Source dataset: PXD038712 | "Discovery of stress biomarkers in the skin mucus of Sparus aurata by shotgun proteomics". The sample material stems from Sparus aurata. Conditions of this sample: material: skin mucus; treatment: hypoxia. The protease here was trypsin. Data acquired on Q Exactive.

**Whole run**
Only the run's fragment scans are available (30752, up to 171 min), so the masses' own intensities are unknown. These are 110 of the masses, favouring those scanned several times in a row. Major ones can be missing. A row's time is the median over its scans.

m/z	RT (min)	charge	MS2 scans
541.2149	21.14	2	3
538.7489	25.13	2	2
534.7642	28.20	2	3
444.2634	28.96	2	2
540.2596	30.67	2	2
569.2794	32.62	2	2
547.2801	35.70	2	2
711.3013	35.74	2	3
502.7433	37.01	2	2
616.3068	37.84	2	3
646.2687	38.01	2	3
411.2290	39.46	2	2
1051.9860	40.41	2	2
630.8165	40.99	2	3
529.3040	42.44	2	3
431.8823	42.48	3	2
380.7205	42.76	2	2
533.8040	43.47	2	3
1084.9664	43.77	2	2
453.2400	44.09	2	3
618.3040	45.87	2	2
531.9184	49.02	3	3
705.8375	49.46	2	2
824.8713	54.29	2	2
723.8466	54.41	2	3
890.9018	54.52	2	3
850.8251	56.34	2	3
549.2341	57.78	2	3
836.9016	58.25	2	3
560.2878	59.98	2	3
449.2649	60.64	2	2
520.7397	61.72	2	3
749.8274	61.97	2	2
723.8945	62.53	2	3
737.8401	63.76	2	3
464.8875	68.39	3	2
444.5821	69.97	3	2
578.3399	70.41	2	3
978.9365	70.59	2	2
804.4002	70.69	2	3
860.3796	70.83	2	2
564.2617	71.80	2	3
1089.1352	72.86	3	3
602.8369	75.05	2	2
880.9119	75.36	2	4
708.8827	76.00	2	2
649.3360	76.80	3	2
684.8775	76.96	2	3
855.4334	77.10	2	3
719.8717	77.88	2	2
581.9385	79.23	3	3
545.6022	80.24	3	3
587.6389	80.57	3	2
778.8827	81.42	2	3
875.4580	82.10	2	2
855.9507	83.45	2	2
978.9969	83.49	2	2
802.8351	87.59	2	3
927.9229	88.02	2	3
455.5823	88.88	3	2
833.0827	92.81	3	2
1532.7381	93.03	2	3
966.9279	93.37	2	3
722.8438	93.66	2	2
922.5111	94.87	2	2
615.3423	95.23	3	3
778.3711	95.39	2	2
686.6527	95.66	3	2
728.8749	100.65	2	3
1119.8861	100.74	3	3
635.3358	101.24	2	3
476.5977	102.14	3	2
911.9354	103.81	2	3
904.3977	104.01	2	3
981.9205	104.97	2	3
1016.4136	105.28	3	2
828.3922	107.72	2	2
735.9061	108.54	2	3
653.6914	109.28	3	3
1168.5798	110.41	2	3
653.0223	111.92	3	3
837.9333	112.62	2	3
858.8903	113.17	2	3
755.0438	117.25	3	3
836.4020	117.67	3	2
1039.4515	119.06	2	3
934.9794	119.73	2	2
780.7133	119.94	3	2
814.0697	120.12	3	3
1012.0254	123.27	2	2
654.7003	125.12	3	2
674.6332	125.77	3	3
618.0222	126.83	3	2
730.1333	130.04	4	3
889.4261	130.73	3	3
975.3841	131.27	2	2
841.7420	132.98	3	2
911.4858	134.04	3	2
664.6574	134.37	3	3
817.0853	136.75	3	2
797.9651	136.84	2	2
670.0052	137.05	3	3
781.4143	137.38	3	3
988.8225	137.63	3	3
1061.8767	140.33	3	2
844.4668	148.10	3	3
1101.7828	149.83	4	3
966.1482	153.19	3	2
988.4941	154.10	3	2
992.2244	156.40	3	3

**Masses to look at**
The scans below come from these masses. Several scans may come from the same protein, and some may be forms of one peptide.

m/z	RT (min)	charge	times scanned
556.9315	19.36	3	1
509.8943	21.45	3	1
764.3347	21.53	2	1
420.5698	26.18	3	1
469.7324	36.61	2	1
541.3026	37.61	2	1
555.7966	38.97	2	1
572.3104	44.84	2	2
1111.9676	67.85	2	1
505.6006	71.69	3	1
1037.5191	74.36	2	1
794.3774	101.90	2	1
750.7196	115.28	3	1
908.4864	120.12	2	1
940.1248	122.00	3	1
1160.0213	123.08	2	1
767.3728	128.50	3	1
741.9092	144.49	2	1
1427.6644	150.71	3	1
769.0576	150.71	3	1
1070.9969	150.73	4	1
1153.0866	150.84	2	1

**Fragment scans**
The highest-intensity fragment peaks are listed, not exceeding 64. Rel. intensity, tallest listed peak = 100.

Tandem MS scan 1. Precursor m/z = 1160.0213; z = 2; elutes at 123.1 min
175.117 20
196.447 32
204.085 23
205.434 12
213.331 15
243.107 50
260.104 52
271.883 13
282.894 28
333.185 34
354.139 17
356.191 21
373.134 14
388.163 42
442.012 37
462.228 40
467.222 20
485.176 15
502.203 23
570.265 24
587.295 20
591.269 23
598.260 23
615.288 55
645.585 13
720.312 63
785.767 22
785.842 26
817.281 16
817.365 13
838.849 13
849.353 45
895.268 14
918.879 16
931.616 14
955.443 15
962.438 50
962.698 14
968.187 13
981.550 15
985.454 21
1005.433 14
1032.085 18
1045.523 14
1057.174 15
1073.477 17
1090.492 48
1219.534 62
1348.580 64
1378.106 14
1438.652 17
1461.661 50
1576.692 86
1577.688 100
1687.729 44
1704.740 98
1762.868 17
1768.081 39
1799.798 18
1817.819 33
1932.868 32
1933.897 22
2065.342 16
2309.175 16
Peak assignments: {"y1 +R": 175.117, "y3 +SA": 333.185, "y4 +E": 462.228, "y5 +E": 591.269, "y6 +E": 720.312, "y7 +E": 849.353, "y8 +L": 962.438, "y9 +Q": 1090.492, "y10 +E": 1219.534, "y11 +E": 1348.580, "y12 +L": 1461.661, "y13 +D": 1576.692, "y14 +Q": 1704.740, "y15 +I": 1817.819, "b2 +MQ": 260.104, "b3 +Q": 388.163, "b4 +N": 502.203, "b5 +I": 615.288, "y9-NH3": 1073.477, "y14-NH3": 1687.729, "b4-NH3": 485.176, "b5-NH3": 598.260, "a5": 587.295, "int(QN)": 243.107, "int(QNI)": 356.191, "y13 iso1": 1577.688}
Top hit: MQQNIQDLEEQLEEEESAR (99%)
Source protein: Myosin-10-like (myh14, A0A671X426)

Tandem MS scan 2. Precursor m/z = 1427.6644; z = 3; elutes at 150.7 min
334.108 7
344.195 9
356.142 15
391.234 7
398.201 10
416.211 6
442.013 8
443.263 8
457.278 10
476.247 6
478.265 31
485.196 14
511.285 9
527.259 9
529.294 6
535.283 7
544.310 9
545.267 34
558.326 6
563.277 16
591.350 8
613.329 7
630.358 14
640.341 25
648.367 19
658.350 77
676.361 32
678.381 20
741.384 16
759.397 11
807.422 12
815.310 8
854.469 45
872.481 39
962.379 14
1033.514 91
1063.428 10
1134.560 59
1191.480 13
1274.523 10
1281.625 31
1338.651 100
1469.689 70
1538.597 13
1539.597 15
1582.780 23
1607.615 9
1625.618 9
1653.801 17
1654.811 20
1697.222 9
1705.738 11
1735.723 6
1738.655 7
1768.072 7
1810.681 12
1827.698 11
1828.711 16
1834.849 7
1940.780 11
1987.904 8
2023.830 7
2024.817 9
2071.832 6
Peak assignments: {"y3 +MLK": 391.234, "y4 +S": 478.265, "y5 +L": 591.350, "y6 +S": 678.381, "y7 +E": 807.422, "y9 +PE": 1033.514, "y10 +T": 1134.560, "y11 +F": 1281.625, "y12 +G": 1338.651, "y13 +M": 1469.689, "y14 +I": 1582.780, "y15 +A": 1653.801, "b5": 476.247, "b6 +S": 563.277, "b7 +I": 676.361, "b9 +PV": 872.481, "b3-H2O": 344.195, "b6-H2O": 545.267, "b7-H2O": 658.350, "b9-H2O": 854.469, "a6": 535.283, "a7": 648.367, "int(PEE)": 356.142, "int(PGQSD)": 485.196, "y15 iso1": 1654.811}
Top hit: FLTGGSIPVPGQSDSENFTQTMDSMAIMGFTPEESLSMLK (90%)
Source protein: Myosin-10-like (myh14, A0A671X426)

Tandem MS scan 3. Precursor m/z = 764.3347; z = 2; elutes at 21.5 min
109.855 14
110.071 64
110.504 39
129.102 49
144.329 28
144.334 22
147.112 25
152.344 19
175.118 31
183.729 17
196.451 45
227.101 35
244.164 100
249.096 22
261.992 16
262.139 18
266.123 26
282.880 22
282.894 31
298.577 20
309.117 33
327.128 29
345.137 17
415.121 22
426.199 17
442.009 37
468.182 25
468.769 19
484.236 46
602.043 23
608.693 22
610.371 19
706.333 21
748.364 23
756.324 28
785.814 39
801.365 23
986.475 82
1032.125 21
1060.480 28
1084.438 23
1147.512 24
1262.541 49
Peak assignments: {"y1 +R": 175.118, "y10": 1060.480, "y11 +S": 1147.512, "y12 +D": 1262.541, "b2 +HQ": 266.123, "b4 +DS": 468.182, "b2-NH3": 249.096, "Imm-H": 110.071}
Top hit: HQDSPTDGEVEASR (90%)
Source protein: LIM domain and actin binding 1a (lima1a, A0A671V9S8)

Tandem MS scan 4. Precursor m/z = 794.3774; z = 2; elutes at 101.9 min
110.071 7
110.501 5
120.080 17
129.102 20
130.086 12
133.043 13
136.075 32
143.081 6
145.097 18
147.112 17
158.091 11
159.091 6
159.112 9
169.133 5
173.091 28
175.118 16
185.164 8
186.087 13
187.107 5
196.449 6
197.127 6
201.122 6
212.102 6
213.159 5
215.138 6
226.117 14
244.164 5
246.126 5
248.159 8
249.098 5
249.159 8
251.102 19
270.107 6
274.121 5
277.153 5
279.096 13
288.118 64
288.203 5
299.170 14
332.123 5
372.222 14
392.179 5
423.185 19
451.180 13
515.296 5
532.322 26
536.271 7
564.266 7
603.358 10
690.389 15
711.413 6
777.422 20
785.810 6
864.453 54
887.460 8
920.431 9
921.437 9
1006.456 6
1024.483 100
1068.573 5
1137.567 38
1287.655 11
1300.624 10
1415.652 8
Peak assignments: {"y1 +R": 175.118, "y2 +L": 288.203, "y4 +PF": 532.322, "y5 +A": 603.358, "y6 +S": 690.389, "y7 +S": 777.422, "y8 +S": 864.453, "y9 +C(+57.02)": 1024.483, "y10 +L": 1137.567, "y11 +Y": 1300.624, "y12 +D": 1415.652, "b2 +TA": 173.091, "b3 +D": 288.118, "b4 +Y": 451.180, "b5 +L": 564.266, "y1-NH3": 158.091, "y4-NH3": 515.296, "b3-H2O": 270.107, "a2": 145.097, "a4": 423.185, "a5": 536.271, "int(LC(+57.02)-CO)": 246.126, "int(YL-CO)": 249.159, "int(DY-CO)": 251.102, "int(LC(+57.02))": 274.121, "int(YL)": 277.153, "int(DY)": 279.096, "int(DYL)": 392.179, "Imm-F": 120.080, "Imm-C(cam)": 133.043, "Imm-Y": 136.075}
Top hit: TADYLC(+57.02)SSSAPFLR (99%)
Source protein: Proteasome assembly chaperone 1 (psmg1, A0A671TTW9)

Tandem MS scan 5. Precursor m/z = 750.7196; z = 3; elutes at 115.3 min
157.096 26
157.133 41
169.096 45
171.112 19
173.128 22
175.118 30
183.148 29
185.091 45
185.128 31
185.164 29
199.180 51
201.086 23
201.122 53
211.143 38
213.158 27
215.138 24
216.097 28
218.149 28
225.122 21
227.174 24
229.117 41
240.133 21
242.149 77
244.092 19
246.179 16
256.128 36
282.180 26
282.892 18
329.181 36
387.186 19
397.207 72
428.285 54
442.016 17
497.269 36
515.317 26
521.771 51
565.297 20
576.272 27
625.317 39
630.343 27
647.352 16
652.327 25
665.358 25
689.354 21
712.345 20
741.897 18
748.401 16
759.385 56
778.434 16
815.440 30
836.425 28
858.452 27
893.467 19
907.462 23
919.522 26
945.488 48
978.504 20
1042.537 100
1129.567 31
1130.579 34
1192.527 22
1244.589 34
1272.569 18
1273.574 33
Peak assignments: {"y2 +AK": 218.149, "y4 +PL": 428.285, "y5 +S": 515.317, "y6 +D": 630.343, "y7 +E": 759.385, "y8 +V": 858.452, "y9 +S": 945.488, "y10 +P": 1042.537, "y10++": 521.771, "y11 +S": 1129.567, "y12 +D": 1244.589, "b2 +IQ": 242.149, "b3 +S": 329.181, "b5 +PA": 497.269, "b7 +PA": 665.358, "b9 +LD": 893.467, "y2-NH3": 201.122, "b2-NH3": 225.122, "b7-H2O": 647.352, "int(APA)": 240.133, "int(SPA)": 256.128, "int(PAL)": 282.180, "int(PALD)": 397.207, "int(PAPALD)": 565.297, "int(PALDLD)": 625.317, "y11 iso1": 1130.579}
Top hit: IQSPAPALDLDSPSVEDSPLAK (99%)
Source protein: LIM domain and actin binding 1a (lima1a, A0A671V9S8)

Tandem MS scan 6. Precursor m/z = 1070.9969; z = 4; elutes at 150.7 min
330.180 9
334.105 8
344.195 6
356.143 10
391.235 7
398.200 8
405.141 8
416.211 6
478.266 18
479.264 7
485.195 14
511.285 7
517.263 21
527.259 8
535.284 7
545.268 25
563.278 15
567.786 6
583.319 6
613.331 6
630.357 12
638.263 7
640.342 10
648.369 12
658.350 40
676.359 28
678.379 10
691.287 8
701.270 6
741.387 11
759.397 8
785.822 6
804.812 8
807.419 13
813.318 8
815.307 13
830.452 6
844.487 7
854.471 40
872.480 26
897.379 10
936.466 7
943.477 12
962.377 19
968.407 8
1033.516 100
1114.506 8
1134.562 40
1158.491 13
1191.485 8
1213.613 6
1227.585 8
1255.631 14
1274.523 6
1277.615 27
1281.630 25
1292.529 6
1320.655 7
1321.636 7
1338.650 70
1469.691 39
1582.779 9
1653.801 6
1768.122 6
Same neutral mass as scan 2, in a different charge state and at about the same time. The peaks in common include scan 2's y7, y9, y10, y11, y12, y13, y14 and y15.
Peak assignments: {"y3 +MLK": 391.235, "y4 +S": 478.266, "y6 +SL": 678.379, "y7 +E": 807.419, "y8 +E": 936.466, "y9 +P": 1033.516, "y9++": 517.263, "y10 +T": 1134.562, "y10++": 567.786, "y11 +F": 1281.630, "y12 +G": 1338.650, "y13 +M": 1469.691, "y14 +I": 1582.779, "y15 +A": 1653.801, "b6": 563.278, "b7 +I": 676.359, "b9 +PV": 872.480, "y12-NH3": 1321.636, "b3-H2O": 344.195, "b6-H2O": 545.268, "b7-H2O": 658.350, "b9-H2O": 854.471, "a6": 535.284, "a7": 648.369, "a9": 844.487, "int(MDS)": 334.105, "int(PEE)": 356.143, "int(DSMA)": 405.141, "int(PGQSD)": 485.195}
Top hit: FLTGGSIPVPGQSDSENFTQTMDSMAIMGFTPEESLSMLK (90%)
Source protein: Myosin-10-like (myh14, A0A671X426)

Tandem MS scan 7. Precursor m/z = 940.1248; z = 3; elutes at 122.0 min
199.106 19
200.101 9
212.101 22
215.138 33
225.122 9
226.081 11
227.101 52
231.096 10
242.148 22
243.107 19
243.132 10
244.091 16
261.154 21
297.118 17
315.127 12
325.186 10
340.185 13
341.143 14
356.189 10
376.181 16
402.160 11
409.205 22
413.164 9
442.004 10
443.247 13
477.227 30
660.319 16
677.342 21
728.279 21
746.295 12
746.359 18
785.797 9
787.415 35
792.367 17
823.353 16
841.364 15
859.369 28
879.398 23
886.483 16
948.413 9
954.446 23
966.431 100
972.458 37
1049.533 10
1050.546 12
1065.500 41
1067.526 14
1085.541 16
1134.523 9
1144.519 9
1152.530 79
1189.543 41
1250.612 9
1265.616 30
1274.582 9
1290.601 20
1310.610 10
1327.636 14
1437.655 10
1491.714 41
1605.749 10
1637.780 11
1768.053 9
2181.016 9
Peak assignments: {"y2 +NK": 261.154, "y3 +D": 376.181, "y4 +T": 477.227, "y6 +SL": 677.342, "y7 +D": 792.367, "y8 +S": 879.398, "y9 +S": 966.431, "y10 +V": 1065.500, "y11 +S": 1152.530, "y12 +L": 1265.616, "y14 +PE": 1491.714, "y14++": 746.359, "y15 +N": 1605.749, "b3 +EGQ": 315.127, "b4 +S": 402.160, "b7 +QDT": 746.295, "b8 +L": 859.369, "b9 +L": 972.458, "b10 +L": 1085.541, "b12 +QN": 1327.636, "y6-NH3": 660.319, "y9-H2O": 948.413, "y11-H2O": 1134.523, "b3-H2O": 297.118, "b7-H2O": 728.279, "b8-H2O": 841.364, "b9-H2O": 954.446, "b10-H2O": 1067.526, "b12-NH3": 1310.610, "int(PE-CO)": 199.106, "int(NP)": 212.101, "int(TL)": 215.138, "int(EL-H2O)": 225.122, "int(PE)": 227.101, "int(LQ)": 242.148, "int(QN)": 243.107, "int(EL)": 243.132, "int(QD)": 244.091, "int(PEL)": 340.185, "int(NPE)": 341.143, "int(LQN)": 356.189, "int(DTLL)": 443.247}
Top hit: EGQSQDTLLLQNPELSVSSDSLTDNK (99%)
Source protein: Uncharacterized LOC115573344 (apol1, A0A671WG68)

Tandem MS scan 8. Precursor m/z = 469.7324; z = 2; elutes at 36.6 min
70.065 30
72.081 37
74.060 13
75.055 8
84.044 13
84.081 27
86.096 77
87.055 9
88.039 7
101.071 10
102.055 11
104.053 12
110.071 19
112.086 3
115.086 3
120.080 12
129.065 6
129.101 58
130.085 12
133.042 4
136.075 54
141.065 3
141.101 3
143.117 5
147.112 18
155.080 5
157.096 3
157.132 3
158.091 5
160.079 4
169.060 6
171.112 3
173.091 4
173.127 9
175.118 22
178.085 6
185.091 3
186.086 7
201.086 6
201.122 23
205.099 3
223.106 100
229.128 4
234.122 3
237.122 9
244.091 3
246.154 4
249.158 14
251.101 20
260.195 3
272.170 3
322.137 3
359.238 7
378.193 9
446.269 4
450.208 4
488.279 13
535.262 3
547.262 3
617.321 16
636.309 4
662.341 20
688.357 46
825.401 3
Peak assignments: {"y1 +R": 175.118, "y2 +A": 246.154, "y3 +L": 359.238, "y4 +E": 488.279, "y5 +E": 617.321, "y6 +A": 688.357, "b2 +SY": 251.101, "b3 +A": 322.137, "y1-NH3": 158.091, "y2-NH3": 229.128, "a2": 223.106, "int(AE-CO)": 173.091, "int(AE)": 201.086, "Imm-E-H2O": 84.044, "Imm-L/I": 86.096, "Imm-E": 102.055, "Imm-R-NH3": 112.086, "Imm-Y": 136.075}
Top hit: SYAEELAR (99%)
Source protein: 3-ketoacyl-CoA reductase (HSD17B12, A0A671XZP5)

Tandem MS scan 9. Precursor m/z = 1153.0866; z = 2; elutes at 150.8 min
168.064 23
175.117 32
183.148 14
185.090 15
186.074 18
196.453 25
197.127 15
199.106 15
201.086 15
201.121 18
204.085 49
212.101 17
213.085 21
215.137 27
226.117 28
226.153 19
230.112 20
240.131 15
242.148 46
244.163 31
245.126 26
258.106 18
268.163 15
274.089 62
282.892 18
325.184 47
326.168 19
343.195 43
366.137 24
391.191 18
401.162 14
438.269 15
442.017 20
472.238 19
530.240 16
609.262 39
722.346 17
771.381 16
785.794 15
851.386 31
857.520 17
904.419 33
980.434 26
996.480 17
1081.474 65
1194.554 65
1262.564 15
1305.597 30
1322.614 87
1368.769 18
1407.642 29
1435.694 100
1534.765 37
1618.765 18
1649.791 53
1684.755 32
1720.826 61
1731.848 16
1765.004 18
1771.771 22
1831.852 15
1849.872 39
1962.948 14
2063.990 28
Peak assignments: {"y1 +R": 175.117, "y3 +SE": 391.191, "y5 +SM": 609.262, "y6 +L": 722.346, "y7 +E": 851.386, "y8 +E": 980.434, "y9 +T": 1081.474, "y10 +L": 1194.554, "y11 +Q": 1322.614, "y12 +L": 1435.694, "y13 +V": 1534.765, "y14 +D": 1649.791, "y15 +A": 1720.826, "y16 +E": 1849.872, "y17 +L": 1962.948, "y18 +T": 2063.990, "b2 +IQ": 242.148, "b3 +T": 343.195, "b7": 771.381, "y11-NH3": 1305.597, "y16-H2O": 1831.852, "b3-H2O": 325.184, "b3-NH3": 326.168, "b4-H2O": 438.269, "int(TL-H2O)": 197.127, "int(EA)": 201.086, "int(LS)": 201.121, "int(QT-H2O)": 212.101, "int(TL)": 215.137, "int(QT)": 230.112, "int(QTLE)": 472.238}
Top hit: IQTLEADVLQLTEELSMSER (99%)
Source protein: Myosin-10-like (myh14, A0A671X426)

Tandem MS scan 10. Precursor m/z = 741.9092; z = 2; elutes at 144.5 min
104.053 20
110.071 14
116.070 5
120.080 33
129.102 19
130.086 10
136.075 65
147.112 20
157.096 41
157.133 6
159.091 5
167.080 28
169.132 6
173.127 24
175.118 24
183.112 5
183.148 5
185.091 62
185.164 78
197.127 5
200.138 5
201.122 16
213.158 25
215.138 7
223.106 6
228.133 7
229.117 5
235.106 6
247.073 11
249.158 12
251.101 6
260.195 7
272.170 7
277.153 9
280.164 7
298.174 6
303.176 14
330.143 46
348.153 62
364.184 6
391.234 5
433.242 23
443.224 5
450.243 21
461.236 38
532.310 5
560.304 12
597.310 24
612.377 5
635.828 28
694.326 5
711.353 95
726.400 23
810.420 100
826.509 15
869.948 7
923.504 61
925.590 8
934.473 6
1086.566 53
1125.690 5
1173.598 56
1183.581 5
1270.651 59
Peak assignments: {"y1 +R": 175.118, "y3 +GA": 303.176, "y4 +F": 450.243, "y5 +F": 597.310, "y6 +N": 711.353, "y7 +V": 810.420, "y8 +L": 923.504, "y9 +Y": 1086.566, "y10 +S": 1173.598, "y11 +P": 1270.651, "y11++": 635.828, "b2 +LV": 213.158, "b5 +PSY": 560.304, "y6-NH3": 694.326, "a2": 185.164, "a5": 532.310, "int(PS-CO)": 157.096, "int(PS-H2O)": 167.080, "int(VP-CO)": 169.132, "int(PS)": 185.091, "int(VP)": 197.127, "int(SY-CO)": 223.106, "int(YL-CO)": 249.158, "int(SY)": 251.101, "int(YL)": 277.153, "int(PSY-H2O)": 330.143, "int(PSY)": 348.153, "int(SYL)": 364.184, "int(PSYL)": 461.236, "Imm-F": 120.080, "Imm-Y": 136.075}
Top hit: LVPSYLVNFFGAR (99%)
Source protein: 3-ketoacyl-CoA reductase (HSD17B12, A0A671XZP5)

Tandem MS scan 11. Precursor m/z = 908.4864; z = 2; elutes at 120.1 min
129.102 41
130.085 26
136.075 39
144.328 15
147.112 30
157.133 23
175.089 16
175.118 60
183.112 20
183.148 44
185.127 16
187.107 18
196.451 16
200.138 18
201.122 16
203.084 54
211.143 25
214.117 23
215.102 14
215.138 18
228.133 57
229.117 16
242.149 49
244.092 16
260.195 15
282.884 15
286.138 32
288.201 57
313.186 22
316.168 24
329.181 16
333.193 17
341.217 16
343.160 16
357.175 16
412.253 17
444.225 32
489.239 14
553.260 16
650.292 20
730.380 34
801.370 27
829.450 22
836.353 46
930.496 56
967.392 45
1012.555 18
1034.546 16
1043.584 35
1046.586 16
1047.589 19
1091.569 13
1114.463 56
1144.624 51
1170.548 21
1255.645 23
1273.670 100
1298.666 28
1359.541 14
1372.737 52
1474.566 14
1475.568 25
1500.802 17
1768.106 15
Peak assignments: {"y1 +R": 175.118, "y4 +QGE": 489.239, "y6 +QL": 730.380, "y7 +V": 829.450, "y8 +T": 930.496, "y9 +L": 1043.584, "y10 +T": 1144.624, "y11 +E": 1273.670, "y12 +V": 1372.737, "y13 +Q": 1500.802, "b2 +MA": 203.084, "b3 +L": 316.168, "b4 +Q": 444.225, "a2": 175.089, "int(ALQ)": 313.186, "int(TVQ)": 329.181, "int(QVE)": 357.175, "int(ALQV)": 412.253}
Top hit: MALQVETLTVQLQGER (99%)
Source protein: Myosin-10-like (myh14, A0A671X426)
Likely interfering peptide: GAVLDNMFMGESC(+57.02)DIR (2+, m/z 907.90): b3 228.133, y2 288.201, b4 341.217, y5 650.292, y7 836.353, y8 967.392, y9 1114.463, y11 1359.541, y12 1474.566

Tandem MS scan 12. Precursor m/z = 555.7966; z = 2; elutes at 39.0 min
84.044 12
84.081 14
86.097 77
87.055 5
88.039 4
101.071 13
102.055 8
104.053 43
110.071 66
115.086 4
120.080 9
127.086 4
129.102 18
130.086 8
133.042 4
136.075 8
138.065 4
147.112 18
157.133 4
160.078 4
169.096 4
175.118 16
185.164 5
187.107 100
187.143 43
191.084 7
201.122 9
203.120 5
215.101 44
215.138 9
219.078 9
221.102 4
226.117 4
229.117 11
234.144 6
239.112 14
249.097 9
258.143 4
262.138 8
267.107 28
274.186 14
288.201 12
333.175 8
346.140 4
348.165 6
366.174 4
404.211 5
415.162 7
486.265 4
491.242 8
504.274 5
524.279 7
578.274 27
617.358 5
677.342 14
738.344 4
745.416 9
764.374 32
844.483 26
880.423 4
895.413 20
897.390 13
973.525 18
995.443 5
Peak assignments: {"y1 +R": 175.118, "y2 +L": 288.201, "y4 +SE": 504.274, "y5 +L": 617.358, "y6 +Q": 745.416, "y7 +V": 844.483, "y8 +E": 973.525, "b2 +HE": 267.107, "b3 +V": 366.174, "y4-H2O": 486.265, "b2-H2O": 249.097, "b3-H2O": 348.165, "a2": 239.112, "Imm-E-H2O": 84.044, "Imm-L/I": 86.097, "Imm-Q": 101.071, "Imm-E": 102.055, "Imm-H": 110.071}
Top hit: HEVQLSELR (99%)
Source protein: Myosin-10-like (myh14, A0A671X426)

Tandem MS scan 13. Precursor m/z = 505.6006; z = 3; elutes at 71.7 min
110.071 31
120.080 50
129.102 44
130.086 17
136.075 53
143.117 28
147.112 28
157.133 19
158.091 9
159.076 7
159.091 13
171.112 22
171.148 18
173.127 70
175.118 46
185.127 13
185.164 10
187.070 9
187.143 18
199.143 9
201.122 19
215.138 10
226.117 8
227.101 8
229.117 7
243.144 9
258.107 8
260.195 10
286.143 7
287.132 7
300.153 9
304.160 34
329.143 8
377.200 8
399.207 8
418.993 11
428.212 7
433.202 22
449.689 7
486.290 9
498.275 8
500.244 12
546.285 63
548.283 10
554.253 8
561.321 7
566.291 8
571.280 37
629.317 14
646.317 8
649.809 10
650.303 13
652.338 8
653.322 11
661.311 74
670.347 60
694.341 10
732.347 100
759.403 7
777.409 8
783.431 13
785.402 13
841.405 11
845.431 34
Peak assignments: {"y1 +R": 175.118, "y2 +E": 304.160, "y3 +E": 433.202, "y4 +L": 546.285, "y5 +D": 661.311, "y6 +A": 732.347, "y7 +I": 845.431, "b2 +NK": 243.144, "b4 +QE": 500.244, "b5 +A": 571.280, "b5++": 286.143, "b6 +V": 670.347, "b7 +I": 783.431, "y1-NH3": 158.091, "y2-NH3": 287.132, "b2-NH3": 226.117, "b5-NH3": 554.253, "b6-H2O": 652.338, "b6-NH3": 653.322, "int(AV-CO)": 143.117, "int(IA-CO)": 157.133, "int(AD-CO)": 159.076, "int(AV)": 171.112, "int(IA)": 185.127, "int(AD)": 187.070, "int(DL-CO)": 201.122, "int(DL)": 229.117, "int(QE)": 258.107, "int(EAV)": 300.153, "int(QEA)": 329.143, "int(QEAV)": 428.212}
Top hit: NKQEAVIADLEER (99%)
Source protein: Myosin-10-like (myh14, A0A671X426)

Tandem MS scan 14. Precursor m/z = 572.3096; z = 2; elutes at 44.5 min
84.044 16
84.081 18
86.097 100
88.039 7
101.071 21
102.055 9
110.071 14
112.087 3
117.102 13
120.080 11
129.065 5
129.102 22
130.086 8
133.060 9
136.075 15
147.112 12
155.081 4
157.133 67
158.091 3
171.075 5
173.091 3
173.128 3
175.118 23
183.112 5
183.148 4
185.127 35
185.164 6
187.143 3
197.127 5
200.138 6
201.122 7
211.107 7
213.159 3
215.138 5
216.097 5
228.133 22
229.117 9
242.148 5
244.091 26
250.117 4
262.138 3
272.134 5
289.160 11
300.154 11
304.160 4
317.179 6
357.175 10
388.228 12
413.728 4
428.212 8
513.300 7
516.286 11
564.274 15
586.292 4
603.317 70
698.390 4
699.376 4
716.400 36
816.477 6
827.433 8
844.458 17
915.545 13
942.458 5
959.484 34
Peak assignments: {"y1 +R": 175.118, "y2 +N": 289.160, "y3 +V": 388.228, "y4 +Q": 516.286, "y5 +S": 603.317, "y6 +L": 716.400, "y7 +Q": 844.458, "y8 +D": 959.484, "b2 +AL": 185.127, "b3 +D": 300.154, "b4 +Q": 428.212, "y1-NH3": 158.091, "y2-NH3": 272.134, "y5-NH3": 586.292, "y6-H2O": 698.390, "y6-NH3": 699.376, "y7-NH3": 827.433, "y7-H2O++": 413.728, "y8-NH3": 942.458, "a2": 157.133, "int(LS-CO)": 173.128, "int(LS-H2O)": 183.112, "int(QV-CO)": 200.138, "int(LS)": 201.122, "int(SQ)": 216.097, "int(QV)": 228.133, "int(LD)": 229.117, "int(QL)": 242.148, "int(DQ)": 244.091, "int(LDQ)": 357.175, "Imm-Q-NH3": 84.044, "Imm-L/I": 86.097, "Imm-D": 88.039, "Imm-Q": 101.071, "Imm-R-NH3": 112.087}
Top hit: ALDQLSQVNR (99%)
Source protein: Rapunzel (rpz, A0A671W1X8)

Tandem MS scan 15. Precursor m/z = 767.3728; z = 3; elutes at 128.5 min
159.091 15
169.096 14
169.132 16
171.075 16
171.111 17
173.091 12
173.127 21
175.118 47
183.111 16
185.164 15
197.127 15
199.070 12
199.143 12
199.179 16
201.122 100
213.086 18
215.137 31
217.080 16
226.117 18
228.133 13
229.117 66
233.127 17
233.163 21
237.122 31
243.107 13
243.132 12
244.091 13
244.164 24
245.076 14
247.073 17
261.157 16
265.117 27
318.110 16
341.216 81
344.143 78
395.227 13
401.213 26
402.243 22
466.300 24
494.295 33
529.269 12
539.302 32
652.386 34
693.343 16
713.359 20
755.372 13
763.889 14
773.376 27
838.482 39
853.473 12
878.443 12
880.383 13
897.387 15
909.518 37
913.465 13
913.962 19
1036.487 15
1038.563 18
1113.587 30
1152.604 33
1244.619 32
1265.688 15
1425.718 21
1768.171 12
Peak assignments: {"y1 +R": 175.118, "y3 +NL": 402.243, "y4 +H": 539.302, "y5 +L": 652.386, "y7 +SV": 838.482, "y8 +A": 909.518, "y9 +E": 1038.563, "y10 +N": 1152.604, "y11 +L": 1265.688, "y12 +C(+57.02)": 1425.718, "y12++": 713.359, "y13++ +T": 763.889, "y16++ +ADL": 913.465, "y18++ +DM": 1036.487, "b2 +VE": 229.117, "b3 +D": 344.143, "y13-NH3++": 755.372, "a2": 201.122, "int(LT-H2O)": 197.127, "int(LT)": 215.137, "int(ED-CO)": 217.080, "int(LN)": 228.133, "int(NE)": 244.091, "int(ED)": 245.076, "int(DM)": 247.073, "int(DMA)": 318.110, "y16++ iso1": 913.962}
Top hit: VEDMADLTC(+57.02)LNEASVLHNLR (99%)
Source protein: Myosin-10-like (myh14, A0A671X426)

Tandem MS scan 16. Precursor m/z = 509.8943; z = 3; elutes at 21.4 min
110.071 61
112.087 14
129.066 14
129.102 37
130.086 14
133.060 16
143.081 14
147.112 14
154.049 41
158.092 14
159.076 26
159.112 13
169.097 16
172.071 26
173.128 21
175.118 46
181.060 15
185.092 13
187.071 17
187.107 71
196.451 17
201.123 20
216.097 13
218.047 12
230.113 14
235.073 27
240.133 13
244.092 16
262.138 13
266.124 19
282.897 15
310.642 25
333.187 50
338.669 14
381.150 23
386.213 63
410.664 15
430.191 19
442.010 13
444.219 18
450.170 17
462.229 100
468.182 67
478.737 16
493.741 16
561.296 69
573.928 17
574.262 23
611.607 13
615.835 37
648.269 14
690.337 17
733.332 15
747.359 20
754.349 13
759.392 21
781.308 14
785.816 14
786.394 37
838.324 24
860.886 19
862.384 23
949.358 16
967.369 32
Same neutral mass as scan 3, in a different charge state and at about the same time. Recurring here: that scan's b2, b4 and y1.
Peak assignments: {"y1 +R": 175.118, "y3 +AS": 333.187, "y4 +E": 462.229, "y5 +V": 561.296, "y6 +E": 690.337, "y7 +G": 747.359, "y8 +D": 862.384, "y11++ +SPT": 574.262, "b2 +HQ": 266.124, "b3 +D": 381.150, "b4 +S": 468.182, "b7 +PTD": 781.308, "b8 +G": 838.324, "b9 +E": 967.369, "y1-NH3": 158.092, "y4-H2O": 444.219, "b4-H2O": 450.170, "b6-H2O": 648.269, "b8-H2O++": 410.664, "b9-H2O": 949.358, "int(AS)": 159.076, "int(SP)": 185.092, "int(GE)": 187.071, "int(QD-CO)": 216.097, "int(QD)": 244.092, "Imm-H": 110.071, "Imm-R-NH3": 112.087}
Top hit: HQDSPTDGEVEASR (99%)
Source protein: LIM domain and actin binding 1a (lima1a, A0A671V9S8)

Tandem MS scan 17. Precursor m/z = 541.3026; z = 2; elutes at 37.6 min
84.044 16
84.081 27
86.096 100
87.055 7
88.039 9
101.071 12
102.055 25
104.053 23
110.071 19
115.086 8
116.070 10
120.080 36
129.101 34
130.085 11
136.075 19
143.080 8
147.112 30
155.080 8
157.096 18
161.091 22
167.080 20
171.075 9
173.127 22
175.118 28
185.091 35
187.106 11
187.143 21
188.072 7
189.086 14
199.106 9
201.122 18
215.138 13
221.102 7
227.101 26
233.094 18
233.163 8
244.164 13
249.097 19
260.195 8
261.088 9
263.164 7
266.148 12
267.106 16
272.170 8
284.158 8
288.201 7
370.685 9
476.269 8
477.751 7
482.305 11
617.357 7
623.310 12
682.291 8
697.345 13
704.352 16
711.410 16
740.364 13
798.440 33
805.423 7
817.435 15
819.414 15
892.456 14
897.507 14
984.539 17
Peak assignments: {"y1 +R": 175.118, "y2 +P": 272.170, "y4 +PL": 482.305, "y7 +GTA": 711.410, "y8 +S": 798.440, "y9 +V": 897.507, "y10 +S": 984.539, "b2 +PS": 185.091, "b3 +V": 284.158, "b8": 697.345, "b2-H2O": 167.080, "b3-H2O": 266.148, "a2": 157.096, "Imm-L/I": 86.096}
Top hit: PSVSGTAPLPR (99%)
Source protein: Host cell factor 1 (hcfc1a, A0A671W5X0)

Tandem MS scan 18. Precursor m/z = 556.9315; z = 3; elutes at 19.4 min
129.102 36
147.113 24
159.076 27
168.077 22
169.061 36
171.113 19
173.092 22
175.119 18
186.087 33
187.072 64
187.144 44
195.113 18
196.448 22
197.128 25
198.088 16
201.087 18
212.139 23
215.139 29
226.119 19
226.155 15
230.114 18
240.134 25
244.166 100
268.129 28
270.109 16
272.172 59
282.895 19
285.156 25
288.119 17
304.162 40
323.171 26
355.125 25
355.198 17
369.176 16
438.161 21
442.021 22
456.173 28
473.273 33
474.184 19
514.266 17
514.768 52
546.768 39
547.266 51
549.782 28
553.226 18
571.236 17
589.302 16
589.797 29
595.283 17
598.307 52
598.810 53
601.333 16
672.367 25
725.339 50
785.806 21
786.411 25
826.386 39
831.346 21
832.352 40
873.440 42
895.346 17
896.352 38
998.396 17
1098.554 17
Peak assignments: {"y1 +K": 147.113, "y2 +P": 244.166, "y4 +TQ": 473.273, "y5 +Q": 601.333, "y6 +A": 672.367, "y7 +N": 786.411, "y8 +S": 873.440, "y10 +PQ": 1098.554, "y10++": 549.782, "y11++ +P": 598.307, "b2 +EG": 187.072, "b5 +GET": 474.184, "b6 +P": 571.236, "y1-H2O": 129.102, "y2-H2O": 226.155, "y3-NH3": 355.198, "y11-H2O++": 589.302, "y11-NH3++": 589.797, "b2-H2O": 169.061, "b4-H2O": 355.125, "b5-H2O": 456.173, "b6-H2O": 553.226, "a2": 159.076, "int(GET-H2O)": 270.109, "int(GET)": 288.119, "int(PPQ)": 323.171, "int(PPQSNA)": 595.283, "y11++ iso1": 598.810}
Top hit: EGGETPPQSNAQTQPK (99%)
Source protein: LIM domain and actin binding 1a (lima1a, A0A671V9S8)

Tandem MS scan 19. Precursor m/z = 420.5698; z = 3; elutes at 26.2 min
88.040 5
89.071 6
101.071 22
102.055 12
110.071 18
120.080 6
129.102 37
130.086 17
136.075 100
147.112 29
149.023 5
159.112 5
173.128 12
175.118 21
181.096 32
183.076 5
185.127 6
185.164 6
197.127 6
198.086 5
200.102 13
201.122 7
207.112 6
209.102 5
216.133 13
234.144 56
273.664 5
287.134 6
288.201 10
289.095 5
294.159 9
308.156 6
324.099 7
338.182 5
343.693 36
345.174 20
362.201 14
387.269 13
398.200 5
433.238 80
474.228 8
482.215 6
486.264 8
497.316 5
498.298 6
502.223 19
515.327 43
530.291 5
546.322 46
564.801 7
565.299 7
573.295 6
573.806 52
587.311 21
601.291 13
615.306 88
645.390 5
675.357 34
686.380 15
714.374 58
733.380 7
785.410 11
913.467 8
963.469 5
Peak assignments: {"y1 +K": 147.112, "y2 +S": 234.144, "y3 +Q": 362.201, "y4 +A": 433.238, "y5 +I": 546.322, "y5++": 273.664, "y6 +V": 645.390, "y9++ +REE": 530.291, "y10++ +S": 573.806, "b2 +LS": 201.122, "b4 +RE": 486.264, "b5 +E": 615.306, "b5++": 308.156, "b6 +V": 714.374, "y1-H2O": 129.102, "y1-NH3": 130.086, "y2-H2O": 216.133, "y3-NH3": 345.174, "y10-H2O++": 564.801, "a2": 173.128, "a5": 587.311, "a6": 686.380, "int(IA)": 185.127, "int(AQ)": 200.102, "int(AQS)": 287.134, "int(SREE)": 502.223, "Imm-Q": 101.071, "Imm-E": 102.055, "y10-H2O++ iso1": 565.299}
Top hit: LSREEVIAQSK (99%)
Source protein: Myosin-10-like (myh14, A0A671X426)

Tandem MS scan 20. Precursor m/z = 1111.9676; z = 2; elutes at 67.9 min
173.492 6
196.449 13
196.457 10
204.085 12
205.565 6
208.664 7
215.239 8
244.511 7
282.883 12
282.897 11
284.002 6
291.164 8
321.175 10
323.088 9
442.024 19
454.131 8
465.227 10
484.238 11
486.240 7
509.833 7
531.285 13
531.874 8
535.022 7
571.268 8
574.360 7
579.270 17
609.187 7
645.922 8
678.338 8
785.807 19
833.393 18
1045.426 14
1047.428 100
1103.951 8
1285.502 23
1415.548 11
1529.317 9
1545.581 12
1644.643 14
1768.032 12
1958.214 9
Peak assignments: {"y3 +SGK": 291.164, "y5 +SS": 465.227, "y6 +N": 579.270, "y7 +V": 678.338, "b11": 1285.502, "b13 +EM": 1545.581, "b14 +V": 1644.643}
Top hit: (-17.03)-QAQQERDEMADEMVNSSSGK (90%)
Source protein: Myosin-10-like (myh14, A0A671X426)

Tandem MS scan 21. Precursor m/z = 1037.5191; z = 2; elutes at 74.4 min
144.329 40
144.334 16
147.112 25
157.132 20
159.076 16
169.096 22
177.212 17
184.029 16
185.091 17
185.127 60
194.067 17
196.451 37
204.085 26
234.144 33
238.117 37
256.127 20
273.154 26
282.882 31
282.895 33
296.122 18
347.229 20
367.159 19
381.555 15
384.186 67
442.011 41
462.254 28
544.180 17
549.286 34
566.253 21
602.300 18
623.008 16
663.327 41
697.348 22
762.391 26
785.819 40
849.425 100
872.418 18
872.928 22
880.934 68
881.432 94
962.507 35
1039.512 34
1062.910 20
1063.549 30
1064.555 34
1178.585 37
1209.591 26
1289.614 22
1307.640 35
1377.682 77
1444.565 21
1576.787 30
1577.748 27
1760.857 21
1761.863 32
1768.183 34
Peak assignments: {"y1 +K": 147.112, "y2 +S": 234.144, "y3 +L": 347.229, "y4 +D": 462.254, "y5 +S": 549.286, "y6 +N": 663.327, "y7 +V": 762.391, "y8 +S": 849.425, "y9 +L": 962.507, "y10 +T": 1063.549, "y11 +D": 1178.585, "y13 +AQ": 1377.682, "y15 +AQ": 1576.787, "y17 +PS": 1760.857, "y17++": 880.934, "b2 +IA": 185.127, "b7": 697.348, "y12-NH3": 1289.614, "y17-NH3++": 872.418, "a2": 157.132, "int(SA)": 159.076, "int(PS)": 185.091, "int(PSA-H2O)": 238.117, "int(PSA)": 256.127, "int(PSAQ)": 384.186, "y17++ iso1": 881.432, "y10 iso1": 1064.555, "y17 iso1": 1761.863}
Top hit: IAEPSAQAQDTLSVNSDLSK (99%)
Source protein: Uncharacterized LOC115573344 (apol1, A0A671WG68)

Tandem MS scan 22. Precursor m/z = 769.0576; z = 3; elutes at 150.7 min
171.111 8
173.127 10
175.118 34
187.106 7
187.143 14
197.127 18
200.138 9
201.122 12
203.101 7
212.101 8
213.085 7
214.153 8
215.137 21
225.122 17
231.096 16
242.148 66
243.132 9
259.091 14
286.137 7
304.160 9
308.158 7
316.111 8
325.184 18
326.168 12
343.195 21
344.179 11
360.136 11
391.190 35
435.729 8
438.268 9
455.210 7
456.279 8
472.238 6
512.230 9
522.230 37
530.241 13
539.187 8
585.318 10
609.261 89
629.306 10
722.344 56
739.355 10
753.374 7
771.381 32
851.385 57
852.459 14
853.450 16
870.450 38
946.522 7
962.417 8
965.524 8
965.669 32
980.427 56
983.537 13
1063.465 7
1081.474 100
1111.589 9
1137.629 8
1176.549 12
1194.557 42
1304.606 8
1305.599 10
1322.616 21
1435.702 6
The same neutral mass as scan 9, in a different charge state and at about the same time. The peaks in common include scan 9's y5, y6, y7, y8, y9, y10, y11 and y12.
Peak assignments: {"y1 +R": 175.118, "y2 +E": 304.160, "y3 +S": 391.190, "y4 +M": 522.230, "y5 +S": 609.261, "y6 +L": 722.344, "y7 +E": 851.385, "y8 +E": 980.427, "y9 +T": 1081.474, "y10 +L": 1194.557, "y11 +Q": 1322.616, "y12 +L": 1435.702, "b2 +IQ": 242.148, "b3 +T": 343.195, "b4 +L": 456.279, "b5 +E": 585.318, "b7 +AD": 771.381, "b8 +V": 870.450, "b9 +L": 983.537, "b10 +Q": 1111.589, "y8-H2O": 962.417, "y9-H2O": 1063.465, "y10-H2O": 1176.549, "y11-H2O": 1304.606, "y11-NH3": 1305.599, "b2-NH3": 225.122, "b3-H2O": 325.184, "b3-NH3": 326.168, "b4-H2O": 438.268, "b7-H2O": 753.374, "b9-H2O": 965.524, "a2": 214.153, "int(LS-CO)": 173.127, "int(TL-CO)": 187.143, "int(TL-H2O)": 197.127, "int(LS)": 201.122, "int(TE-CO)": 203.101, "int(TE-H2O)": 213.085, "int(TL)": 215.137, "int(TE)": 231.096, "int(LE)": 243.132, "int(EE)": 259.091, "int(ADV)": 286.137, "int(EAD)": 316.111, "int(TLE)": 344.179, "int(TEE)": 360.136, "int(QTLE)": 472.238}
Top hit: IQTLEADVLQLTEELSMSER (99%)
Source protein: Myosin-10-like (myh14, A0A671X426)

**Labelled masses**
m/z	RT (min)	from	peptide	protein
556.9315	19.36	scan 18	EGGETPPQSNAQTQPK	lima1a
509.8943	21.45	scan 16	HQDSPTDGEVEASR	lima1a
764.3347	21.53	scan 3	HQDSPTDGEVEASR	lima1a
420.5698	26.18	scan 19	LSREEVIAQSK	myh14
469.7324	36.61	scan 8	SYAEELAR	HSD17B12
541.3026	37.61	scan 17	PSVSGTAPLPR	hcfc1a
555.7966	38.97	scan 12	HEVQLSELR	myh14
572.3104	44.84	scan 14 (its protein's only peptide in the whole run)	ALDQLSQVNR	rpz (rests on one peptide)
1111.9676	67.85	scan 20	(-17.03)-QAQQERDEMADEMVNSSSGK	myh14
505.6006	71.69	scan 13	NKQEAVIADLEER	myh14
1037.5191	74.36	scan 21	IAEPSAQAQDTLSVNSDLSK	apol1
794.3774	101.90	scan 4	TADYLC(+57.02)SSSAPFLR	psmg1
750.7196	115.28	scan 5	IQSPAPALDLDSPSVEDSPLAK	lima1a
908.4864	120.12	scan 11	MALQVETLTVQLQGER	myh14
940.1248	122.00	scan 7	EGQSQDTLLLQNPELSVSSDSLTDNK	apol1
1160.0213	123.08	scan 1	MQQNIQDLEEQLEEEESAR	myh14
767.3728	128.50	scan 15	VEDMADLTC(+57.02)LNEASVLHNLR	myh14
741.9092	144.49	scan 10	LVPSYLVNFFGAR	HSD17B12
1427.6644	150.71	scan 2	FLTGGSIPVPGQSDSENFTQTMDSMAIMGFTPEESLSMLK	myh14
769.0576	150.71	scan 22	IQTLEADVLQLTEELSMSER	myh14
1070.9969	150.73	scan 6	FLTGGSIPVPGQSDSENFTQTMDSMAIMGFTPEESLSMLK	myh14
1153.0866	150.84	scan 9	IQTLEADVLQLTEELSMSER	myh14

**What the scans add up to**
- Scans 1, 2, 6, 9, 11, 12, 13, 15, 19, 20 and 22: 9 peptides of Myosin-10-like (myh14, A0A671X426). These scans cover residues 96-115, 326-365, 992-1010, 1074-1086, 1234-1242, 1710-1720, 1726-1745, 1749-1768 and 1806-1821 of its 2039 residues.
- Scans 3, 5, 16 and 18: 3 peptides of LIM domain and actin binding 1a (lima1a, A0A671V9S8). These scans cover residues 376-413 and 616-629 of its 687 residues.
- Scans 7 and 21: 2 peptides of Uncharacterized LOC115573344 (apol1, A0A671WG68). These scans cover residues 38-57 and 87-112 of its 1056 residues.
- Scans 8 and 10: 2 peptides of 3-ketoacyl-CoA reductase (HSD17B12, A0A671XZP5). These scans cover residues 70-77 and 295-307 of its 334 residues.